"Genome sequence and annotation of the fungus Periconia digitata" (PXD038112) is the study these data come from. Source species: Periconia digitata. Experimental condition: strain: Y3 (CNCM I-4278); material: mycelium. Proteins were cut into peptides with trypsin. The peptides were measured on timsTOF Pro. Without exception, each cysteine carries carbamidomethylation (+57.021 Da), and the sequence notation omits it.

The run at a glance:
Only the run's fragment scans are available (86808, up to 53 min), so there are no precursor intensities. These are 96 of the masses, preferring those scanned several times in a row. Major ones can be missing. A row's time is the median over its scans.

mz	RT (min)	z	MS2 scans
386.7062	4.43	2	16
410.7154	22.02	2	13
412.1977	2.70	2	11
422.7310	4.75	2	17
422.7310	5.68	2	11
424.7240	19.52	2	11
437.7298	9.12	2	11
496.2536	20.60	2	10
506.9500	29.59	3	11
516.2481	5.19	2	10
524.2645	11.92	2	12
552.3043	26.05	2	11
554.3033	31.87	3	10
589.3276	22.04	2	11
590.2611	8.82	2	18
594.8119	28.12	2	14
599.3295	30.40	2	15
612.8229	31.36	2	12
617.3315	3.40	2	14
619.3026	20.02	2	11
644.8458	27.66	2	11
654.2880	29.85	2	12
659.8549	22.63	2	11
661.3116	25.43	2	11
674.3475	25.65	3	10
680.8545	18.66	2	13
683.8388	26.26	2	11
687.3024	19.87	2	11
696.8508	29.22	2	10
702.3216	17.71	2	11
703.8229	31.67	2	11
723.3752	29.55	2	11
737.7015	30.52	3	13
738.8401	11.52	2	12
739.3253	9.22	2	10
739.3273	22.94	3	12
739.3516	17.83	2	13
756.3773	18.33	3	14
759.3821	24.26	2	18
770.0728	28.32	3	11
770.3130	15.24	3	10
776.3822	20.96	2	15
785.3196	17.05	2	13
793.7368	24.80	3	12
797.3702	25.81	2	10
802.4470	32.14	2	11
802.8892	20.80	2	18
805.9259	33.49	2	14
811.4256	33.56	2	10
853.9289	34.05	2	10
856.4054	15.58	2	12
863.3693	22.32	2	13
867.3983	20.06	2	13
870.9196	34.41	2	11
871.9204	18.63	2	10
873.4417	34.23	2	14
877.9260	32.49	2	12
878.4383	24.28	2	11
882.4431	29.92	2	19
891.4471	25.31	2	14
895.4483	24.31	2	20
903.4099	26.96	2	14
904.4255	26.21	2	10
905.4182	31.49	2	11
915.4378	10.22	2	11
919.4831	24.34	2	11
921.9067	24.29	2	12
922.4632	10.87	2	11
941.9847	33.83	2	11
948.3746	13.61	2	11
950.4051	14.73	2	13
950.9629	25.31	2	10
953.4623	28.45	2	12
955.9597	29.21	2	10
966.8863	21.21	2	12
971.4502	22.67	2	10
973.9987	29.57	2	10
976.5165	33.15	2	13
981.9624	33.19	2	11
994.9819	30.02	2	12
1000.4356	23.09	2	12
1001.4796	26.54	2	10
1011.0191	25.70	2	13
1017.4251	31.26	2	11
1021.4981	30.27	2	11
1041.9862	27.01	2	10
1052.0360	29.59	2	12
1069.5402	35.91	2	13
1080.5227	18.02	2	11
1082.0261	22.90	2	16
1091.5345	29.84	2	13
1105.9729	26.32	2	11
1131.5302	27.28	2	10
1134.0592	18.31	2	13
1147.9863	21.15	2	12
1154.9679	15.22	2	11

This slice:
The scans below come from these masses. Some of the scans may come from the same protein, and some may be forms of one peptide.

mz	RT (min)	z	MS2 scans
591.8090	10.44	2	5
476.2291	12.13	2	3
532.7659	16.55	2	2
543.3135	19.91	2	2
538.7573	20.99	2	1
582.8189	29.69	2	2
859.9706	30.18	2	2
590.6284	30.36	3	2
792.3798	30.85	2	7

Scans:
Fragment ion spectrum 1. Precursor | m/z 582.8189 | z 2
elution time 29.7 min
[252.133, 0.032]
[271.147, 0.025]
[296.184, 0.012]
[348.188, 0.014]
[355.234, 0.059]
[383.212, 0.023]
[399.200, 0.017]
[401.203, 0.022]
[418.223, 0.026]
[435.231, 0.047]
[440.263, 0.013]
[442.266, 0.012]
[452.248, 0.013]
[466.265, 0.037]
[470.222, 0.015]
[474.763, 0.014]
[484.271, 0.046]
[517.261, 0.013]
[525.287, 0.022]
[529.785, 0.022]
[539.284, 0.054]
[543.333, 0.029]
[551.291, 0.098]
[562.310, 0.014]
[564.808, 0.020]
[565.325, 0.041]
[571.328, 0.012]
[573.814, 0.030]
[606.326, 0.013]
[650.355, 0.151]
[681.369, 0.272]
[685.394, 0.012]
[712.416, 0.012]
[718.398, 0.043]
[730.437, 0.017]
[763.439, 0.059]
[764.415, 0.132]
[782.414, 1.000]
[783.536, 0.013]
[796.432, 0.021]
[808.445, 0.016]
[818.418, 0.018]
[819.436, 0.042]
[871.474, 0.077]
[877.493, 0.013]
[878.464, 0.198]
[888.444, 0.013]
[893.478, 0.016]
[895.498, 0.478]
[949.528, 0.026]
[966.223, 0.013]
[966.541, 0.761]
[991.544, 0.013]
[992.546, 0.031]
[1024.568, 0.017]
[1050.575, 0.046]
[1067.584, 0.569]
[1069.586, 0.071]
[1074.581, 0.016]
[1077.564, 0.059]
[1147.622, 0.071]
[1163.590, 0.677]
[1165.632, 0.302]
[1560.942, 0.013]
Likeliest peptide: ATLDLVYNVR via the M+1 peak
Estimated probability: 80%
Could also be: -
What each peak is:
401.20  b4
551.29  y4
573.81  precursor-NH3++
650.36  y5
763.44  y6
878.46  y7
991.54  y8
992.55  y8 isotope
1074.58  y9-H2O

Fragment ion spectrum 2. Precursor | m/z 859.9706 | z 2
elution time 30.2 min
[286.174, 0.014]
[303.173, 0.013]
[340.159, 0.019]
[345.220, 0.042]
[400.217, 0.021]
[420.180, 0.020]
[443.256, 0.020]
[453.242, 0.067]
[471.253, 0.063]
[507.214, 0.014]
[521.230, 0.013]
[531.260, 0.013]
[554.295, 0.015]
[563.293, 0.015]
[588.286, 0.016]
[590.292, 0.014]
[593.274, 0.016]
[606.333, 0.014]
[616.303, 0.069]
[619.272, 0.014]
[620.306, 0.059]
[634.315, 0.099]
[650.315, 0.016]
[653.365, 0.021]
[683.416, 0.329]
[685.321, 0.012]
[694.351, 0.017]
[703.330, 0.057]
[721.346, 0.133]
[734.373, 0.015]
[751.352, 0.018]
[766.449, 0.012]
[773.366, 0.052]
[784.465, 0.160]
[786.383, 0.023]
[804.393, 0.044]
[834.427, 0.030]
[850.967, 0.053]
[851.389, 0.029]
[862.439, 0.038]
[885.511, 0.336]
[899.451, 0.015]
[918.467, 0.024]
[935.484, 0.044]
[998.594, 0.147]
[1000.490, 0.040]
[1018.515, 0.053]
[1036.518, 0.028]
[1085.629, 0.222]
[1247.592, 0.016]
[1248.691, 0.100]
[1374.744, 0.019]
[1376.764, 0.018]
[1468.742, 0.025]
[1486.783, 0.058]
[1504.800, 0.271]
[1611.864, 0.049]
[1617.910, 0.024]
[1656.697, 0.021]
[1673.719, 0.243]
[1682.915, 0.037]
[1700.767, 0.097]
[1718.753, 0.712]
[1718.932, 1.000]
Likeliest peptide: TIAGGAYSLTTPAAVAVR
Estimated probability: 99%
Could also be: -
What each peak is:
286.17  b3
345.22  y3
400.22  b5
443.26  y9++
453.24  b6-H2O
471.25  b6
616.30  b7-H2O
634.32  b7
683.42  y7
703.33  b8-H2O
721.35  b8
766.45  y8-H2O
784.47  y8
834.43  b9
850.97  precursor-H2O++
885.51  y9
935.48  b10
998.59  y10
1018.52  b11-H2O
1036.52  b11
1085.63  y11
1248.69  y12
1376.76  y14
1486.78  y16-H2O
1504.80  y16
1617.91  y17
1718.93  precursor

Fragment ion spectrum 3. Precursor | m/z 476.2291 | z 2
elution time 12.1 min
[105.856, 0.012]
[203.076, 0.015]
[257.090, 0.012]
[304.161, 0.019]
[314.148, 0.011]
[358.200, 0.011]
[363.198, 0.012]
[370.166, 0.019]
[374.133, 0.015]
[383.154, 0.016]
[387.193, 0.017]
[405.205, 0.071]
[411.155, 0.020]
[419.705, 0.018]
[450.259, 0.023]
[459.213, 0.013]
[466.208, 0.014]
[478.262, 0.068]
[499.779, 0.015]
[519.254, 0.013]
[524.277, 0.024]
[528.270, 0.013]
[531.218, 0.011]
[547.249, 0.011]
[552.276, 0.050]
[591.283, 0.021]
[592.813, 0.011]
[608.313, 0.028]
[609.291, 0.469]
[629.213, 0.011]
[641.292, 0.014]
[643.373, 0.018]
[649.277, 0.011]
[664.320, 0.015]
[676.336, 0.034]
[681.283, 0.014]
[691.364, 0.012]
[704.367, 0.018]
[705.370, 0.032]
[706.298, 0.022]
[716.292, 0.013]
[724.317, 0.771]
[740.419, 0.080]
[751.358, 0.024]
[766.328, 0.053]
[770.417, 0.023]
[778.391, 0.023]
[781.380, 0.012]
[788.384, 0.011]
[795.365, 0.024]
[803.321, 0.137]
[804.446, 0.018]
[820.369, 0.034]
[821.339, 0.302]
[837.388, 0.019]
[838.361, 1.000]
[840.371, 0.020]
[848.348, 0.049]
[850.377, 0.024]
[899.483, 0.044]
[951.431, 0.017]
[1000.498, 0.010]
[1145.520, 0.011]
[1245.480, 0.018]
Likeliest peptide: INDGFTER
Estimated probability: 99%
Could also be: -
What each peak is:
304.16  y2
383.15  b4-NH3
387.19  y3-H2O
405.21  y3
519.25  a5
547.25  b5
552.28  y4
591.28  y5-H2O
609.29  y5
706.30  y6-H2O
724.32  y6
820.37  y7-H2O
821.34  y7-NH3
838.36  y7

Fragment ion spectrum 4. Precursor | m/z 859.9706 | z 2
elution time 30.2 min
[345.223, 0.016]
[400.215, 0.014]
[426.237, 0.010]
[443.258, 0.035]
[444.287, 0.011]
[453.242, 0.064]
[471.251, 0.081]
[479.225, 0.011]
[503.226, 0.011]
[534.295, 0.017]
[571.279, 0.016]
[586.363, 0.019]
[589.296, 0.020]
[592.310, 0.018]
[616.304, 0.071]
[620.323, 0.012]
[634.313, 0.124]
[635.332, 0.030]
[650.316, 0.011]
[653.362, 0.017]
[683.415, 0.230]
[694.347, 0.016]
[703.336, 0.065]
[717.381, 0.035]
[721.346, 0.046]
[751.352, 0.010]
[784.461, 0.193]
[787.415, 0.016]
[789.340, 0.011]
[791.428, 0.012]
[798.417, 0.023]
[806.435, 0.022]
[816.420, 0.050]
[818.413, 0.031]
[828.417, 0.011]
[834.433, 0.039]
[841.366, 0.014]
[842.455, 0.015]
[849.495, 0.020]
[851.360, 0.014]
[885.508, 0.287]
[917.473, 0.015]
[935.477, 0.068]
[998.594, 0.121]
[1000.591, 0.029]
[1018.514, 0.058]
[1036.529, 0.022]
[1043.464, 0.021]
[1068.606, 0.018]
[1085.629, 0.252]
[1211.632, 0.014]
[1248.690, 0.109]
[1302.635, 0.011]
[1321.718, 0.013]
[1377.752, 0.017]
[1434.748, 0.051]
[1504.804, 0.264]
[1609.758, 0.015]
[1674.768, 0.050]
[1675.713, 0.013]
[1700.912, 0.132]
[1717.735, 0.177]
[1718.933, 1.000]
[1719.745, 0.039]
Same precursor as scan 2 and at about the same time. Shared peaks include scan 2's y7, y8, y9, y9++, y10, y11, y12 and y16.
Likeliest peptide: TIAGGAYSLTTPAAVAVR
Estimated probability: 99%
Could also be: -
What each peak is:
345.22  y3
400.22  b5
443.26  y9++
444.29  y4
453.24  b6-H2O
471.25  b6
586.36  y6
616.30  b7-H2O
634.31  b7
683.42  y7
703.34  b8-H2O
717.38  y15++
721.35  b8
784.46  y8
806.44  a9
816.42  b9-H2O
834.43  b9
885.51  y9
917.47  b10-H2O
935.48  b10
998.59  y10
1018.51  b11-H2O
1036.53  b11
1068.61  y11-NH3
1085.63  y11
1248.69  y12
1504.80  y16
1718.93  precursor

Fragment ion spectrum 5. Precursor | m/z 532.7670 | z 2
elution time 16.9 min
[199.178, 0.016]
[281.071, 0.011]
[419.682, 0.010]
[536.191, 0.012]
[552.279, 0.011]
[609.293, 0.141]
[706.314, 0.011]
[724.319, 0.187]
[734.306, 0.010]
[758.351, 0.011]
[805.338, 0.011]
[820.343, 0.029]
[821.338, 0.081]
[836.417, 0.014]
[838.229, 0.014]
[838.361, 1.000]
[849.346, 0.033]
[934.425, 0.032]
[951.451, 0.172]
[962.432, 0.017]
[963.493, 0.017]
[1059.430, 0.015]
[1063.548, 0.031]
Relative to scan 3, the neutral mass is about 113.08 Da heavier. The peaks in common include scan 3's y4, y5, y6 and y7.
Likeliest peptide: IINDGFTER
Estimated probability: 99%
Could also be: -
What each peak is:
199.18  a2
419.68  y7++
552.28  y4
609.29  y5
706.31  y6-H2O
724.32  y6
820.34  y7-H2O
821.34  y7-NH3
838.36  y7
934.43  y8-NH3
951.45  y8

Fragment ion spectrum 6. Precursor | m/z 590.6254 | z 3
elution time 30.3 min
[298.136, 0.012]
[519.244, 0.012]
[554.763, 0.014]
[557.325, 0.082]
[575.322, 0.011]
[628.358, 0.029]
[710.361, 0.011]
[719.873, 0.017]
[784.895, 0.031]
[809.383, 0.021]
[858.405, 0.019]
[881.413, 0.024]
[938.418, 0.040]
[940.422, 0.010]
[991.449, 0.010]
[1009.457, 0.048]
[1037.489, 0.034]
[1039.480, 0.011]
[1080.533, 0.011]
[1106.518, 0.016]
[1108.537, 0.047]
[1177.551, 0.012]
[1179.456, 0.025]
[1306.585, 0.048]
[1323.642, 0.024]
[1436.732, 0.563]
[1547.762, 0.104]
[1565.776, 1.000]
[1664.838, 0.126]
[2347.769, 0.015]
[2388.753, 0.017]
Likeliest peptide: none found

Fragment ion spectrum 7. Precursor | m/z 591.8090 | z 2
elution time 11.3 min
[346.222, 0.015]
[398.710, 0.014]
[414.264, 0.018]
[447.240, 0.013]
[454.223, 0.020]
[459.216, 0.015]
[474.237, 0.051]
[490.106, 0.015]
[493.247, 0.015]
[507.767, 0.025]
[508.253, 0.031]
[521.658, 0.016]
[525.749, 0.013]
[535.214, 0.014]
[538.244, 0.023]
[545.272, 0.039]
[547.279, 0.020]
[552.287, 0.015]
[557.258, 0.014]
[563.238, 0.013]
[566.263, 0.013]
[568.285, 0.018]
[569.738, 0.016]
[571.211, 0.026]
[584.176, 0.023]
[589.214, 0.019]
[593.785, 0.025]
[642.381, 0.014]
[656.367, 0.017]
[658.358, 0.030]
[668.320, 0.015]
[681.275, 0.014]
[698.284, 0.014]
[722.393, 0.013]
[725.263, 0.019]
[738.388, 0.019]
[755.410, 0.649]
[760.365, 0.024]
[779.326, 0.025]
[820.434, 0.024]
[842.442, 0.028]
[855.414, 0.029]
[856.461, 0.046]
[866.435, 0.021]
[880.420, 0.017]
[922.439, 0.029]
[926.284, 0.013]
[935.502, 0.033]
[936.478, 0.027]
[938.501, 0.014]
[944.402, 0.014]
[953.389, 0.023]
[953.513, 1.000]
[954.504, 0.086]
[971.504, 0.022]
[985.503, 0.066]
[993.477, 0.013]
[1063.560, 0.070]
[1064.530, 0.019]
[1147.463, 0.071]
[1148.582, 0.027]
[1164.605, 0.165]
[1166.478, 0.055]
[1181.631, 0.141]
Likeliest peptide: TQPTPLAAGGNR
Estimated probability: 99%
Could also be: -
What each peak is:
474.24  y5
545.27  y6
658.36  y7
738.39  y8-NH3
755.41  y8
856.46  y9
935.50  y10-H2O
936.48  y10-NH3
953.51  y10
1063.56  y11-H2O
1064.53  y11-NH3

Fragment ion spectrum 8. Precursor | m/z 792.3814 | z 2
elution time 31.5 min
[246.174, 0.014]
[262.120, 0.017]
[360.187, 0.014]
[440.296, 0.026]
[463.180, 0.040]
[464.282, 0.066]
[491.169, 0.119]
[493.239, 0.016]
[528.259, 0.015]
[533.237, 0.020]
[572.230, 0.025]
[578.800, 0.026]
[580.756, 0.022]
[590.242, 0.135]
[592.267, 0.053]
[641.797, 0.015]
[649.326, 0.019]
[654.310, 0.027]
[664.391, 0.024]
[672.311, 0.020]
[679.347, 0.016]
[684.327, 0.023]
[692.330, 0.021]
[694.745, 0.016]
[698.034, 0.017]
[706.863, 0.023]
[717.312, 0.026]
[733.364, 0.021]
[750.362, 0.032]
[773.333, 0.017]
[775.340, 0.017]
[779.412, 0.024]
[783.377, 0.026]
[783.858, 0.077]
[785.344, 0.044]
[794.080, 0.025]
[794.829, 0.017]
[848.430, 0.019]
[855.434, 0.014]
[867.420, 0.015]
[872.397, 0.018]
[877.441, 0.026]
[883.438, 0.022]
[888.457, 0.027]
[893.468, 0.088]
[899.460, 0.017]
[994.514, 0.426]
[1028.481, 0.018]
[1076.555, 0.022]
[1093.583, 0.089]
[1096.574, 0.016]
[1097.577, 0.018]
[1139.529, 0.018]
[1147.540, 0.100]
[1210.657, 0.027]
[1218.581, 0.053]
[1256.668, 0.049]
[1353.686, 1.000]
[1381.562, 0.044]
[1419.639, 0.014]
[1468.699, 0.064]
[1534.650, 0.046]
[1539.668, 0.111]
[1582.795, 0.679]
Likeliest peptide: DDPYVTNDTVFAVK
Estimated probability: 99%
Could also be: -
What each peak is:
360.19  internal PYV
463.18  a4
464.28  y4
491.17  b4
572.23  b5-H2O
590.24  b5
664.39  y6
779.41  y7
783.38  precursor-H2O++
783.86  precursor-NH3++
893.47  y8
994.51  y9
1076.56  y10-NH3
1093.58  y10
1256.67  y11
1353.69  y12
1419.64  b13-H2O
1468.70  y13

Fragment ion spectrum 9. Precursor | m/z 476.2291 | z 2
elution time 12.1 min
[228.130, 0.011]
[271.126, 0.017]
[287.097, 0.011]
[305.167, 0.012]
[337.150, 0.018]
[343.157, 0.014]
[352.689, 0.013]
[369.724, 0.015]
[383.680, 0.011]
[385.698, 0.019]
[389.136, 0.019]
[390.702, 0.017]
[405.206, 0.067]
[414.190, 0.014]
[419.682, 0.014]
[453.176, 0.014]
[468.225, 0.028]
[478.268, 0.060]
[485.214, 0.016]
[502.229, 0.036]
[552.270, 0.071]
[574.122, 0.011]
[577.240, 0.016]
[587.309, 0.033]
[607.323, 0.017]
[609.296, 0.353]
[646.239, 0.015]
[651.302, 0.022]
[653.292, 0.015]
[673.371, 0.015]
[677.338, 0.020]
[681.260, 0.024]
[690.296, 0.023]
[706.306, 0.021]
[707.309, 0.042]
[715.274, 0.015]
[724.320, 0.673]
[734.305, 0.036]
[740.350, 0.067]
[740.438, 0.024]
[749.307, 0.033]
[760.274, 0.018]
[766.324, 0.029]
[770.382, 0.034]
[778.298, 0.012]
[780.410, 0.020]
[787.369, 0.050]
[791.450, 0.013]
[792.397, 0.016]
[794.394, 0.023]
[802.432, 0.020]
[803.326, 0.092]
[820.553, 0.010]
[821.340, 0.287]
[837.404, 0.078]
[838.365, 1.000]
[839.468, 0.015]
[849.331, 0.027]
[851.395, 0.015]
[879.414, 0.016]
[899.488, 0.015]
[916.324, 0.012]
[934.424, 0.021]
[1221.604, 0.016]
Same precursor as scan 3 and at about the same time. The peaks in common include that scan's y3, y4, y5, y6 and y7.
Likeliest peptide: INDGFTER
Estimated probability: 99%
Could also be: -
What each peak is:
228.13  b2
287.10  internal NDG
343.16  b3
405.21  y3
419.68  y7++
552.27  y4
609.30  y5
706.31  y6-H2O
707.31  y6-NH3
724.32  y6
821.34  y7-NH3
838.37  y7

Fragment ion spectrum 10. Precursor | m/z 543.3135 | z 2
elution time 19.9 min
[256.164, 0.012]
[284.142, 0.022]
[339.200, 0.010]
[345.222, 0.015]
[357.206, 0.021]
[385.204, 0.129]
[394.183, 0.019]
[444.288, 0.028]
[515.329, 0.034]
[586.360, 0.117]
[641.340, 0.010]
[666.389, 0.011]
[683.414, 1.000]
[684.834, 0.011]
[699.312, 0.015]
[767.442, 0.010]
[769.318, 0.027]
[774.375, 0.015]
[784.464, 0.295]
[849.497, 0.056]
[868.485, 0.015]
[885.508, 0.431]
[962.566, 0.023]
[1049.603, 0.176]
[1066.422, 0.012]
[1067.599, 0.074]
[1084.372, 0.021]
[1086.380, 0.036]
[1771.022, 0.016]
Relative to scan 2, this peptide measures about 633.31 Da lighter. Shared peaks include scan 2's y3, y7, y8 and y9.
Likeliest peptide: SLTTPAAVAVR
Estimated probability: 99%
Could also be: -
What each peak is:
339.20  internal PAAV
345.22  y3
385.20  b4-H2O
444.29  y4
515.33  y5
586.36  y6
666.39  y7-NH3
683.41  y7
767.44  y8-NH3
784.46  y8
868.49  y9-NH3
885.51  y9

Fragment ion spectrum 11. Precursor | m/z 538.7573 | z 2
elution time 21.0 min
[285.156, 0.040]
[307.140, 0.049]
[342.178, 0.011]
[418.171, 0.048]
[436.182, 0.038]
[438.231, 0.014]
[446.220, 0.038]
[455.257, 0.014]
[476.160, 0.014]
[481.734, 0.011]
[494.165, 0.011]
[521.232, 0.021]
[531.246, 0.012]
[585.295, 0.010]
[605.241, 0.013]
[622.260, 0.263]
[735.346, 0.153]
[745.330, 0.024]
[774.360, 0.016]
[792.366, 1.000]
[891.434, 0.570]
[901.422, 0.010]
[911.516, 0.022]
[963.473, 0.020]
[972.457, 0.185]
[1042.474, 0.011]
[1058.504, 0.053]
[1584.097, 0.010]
Likeliest peptide: NAVGIWECK
Estimated probability: 99%
Could also be: -
What each peak is:
285.16  b3
307.14  y2
342.18  b4
418.17  y3-H2O
436.18  y3
438.23  b5-NH3
446.22  y7++
455.26  b5
476.16  internal WEC
481.73  y8++
605.24  y4-NH3
622.26  y4
735.35  y5
774.36  y6-H2O
792.37  y6
891.43  y7

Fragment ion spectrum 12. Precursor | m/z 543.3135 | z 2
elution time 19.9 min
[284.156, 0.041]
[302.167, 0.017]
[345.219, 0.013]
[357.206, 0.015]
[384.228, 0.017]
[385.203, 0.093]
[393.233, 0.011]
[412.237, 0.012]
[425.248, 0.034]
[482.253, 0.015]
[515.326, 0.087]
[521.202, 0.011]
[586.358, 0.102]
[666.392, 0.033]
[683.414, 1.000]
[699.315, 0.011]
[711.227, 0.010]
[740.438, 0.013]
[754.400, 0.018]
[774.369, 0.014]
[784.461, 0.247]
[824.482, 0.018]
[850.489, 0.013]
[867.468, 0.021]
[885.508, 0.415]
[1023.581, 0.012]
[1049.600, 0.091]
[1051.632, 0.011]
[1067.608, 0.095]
The same precursor as scan 10 and at about the same time. Recurring here: that scan's y3, y5, y6, y7, y8 and y9.
Likeliest peptide: SLTTPAAVAVR
Estimated probability: 99%
Could also be: -
What each peak is:
284.16  b3-H2O
302.17  b3
345.22  y3
385.20  b4-H2O
482.25  b5-H2O
515.33  y5
586.36  y6
666.39  y7-NH3
683.41  y7
784.46  y8
885.51  y9

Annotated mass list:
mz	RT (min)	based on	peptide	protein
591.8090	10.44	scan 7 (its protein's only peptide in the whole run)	TQPTPLAAGGNR	C2H2-type domain-containing protein (A0A9W4XCZ1) (rests on one peptide)
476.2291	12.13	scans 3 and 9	INDGFTER	Hsp90 chaperone protein kinase-targeting subunit (A0A9W4XRK5)
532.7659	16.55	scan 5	IINDGFTER	Hsp90 chaperone protein kinase-targeting subunit (A0A9W4XRK5)
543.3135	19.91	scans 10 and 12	SLTTPAAVAVR	Uncharacterized protein (A0A9W4XT43)
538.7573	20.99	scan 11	NAVGIWECK	Uncharacterized protein (A0A9W4XT43)
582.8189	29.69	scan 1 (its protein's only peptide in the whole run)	ATLDLVYNVR via the M+1 peak (uncertain)	Catechol dioxygenase (A0A9W4XFC2), if the peptide is right (rests on one peptide)
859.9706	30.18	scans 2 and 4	TIAGGAYSLTTPAAVAVR	Uncharacterized protein (A0A9W4XT43)
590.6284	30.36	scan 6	unassigned	-
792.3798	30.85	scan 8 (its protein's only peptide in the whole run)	DDPYVTNDTVFAVK	Catechol dioxygenase (A0A9W4XFC2) (rests on one peptide)

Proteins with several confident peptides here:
- Scans 2, 4, 10, 11 and 12: 3 peptides of Uncharacterized protein (PDIGIT_LOCUS4885, A0A9W4XT43). These scans cover residues 50-58 and 65-82 of its 94 residues.
- Scans 3, 5 and 9: 2 peptides of Hsp90 chaperone protein kinase-targeting subunit (PDIGIT_LOCUS14216, A0A9W4XRK5). These scans cover residues 57-65 of its 516 residues.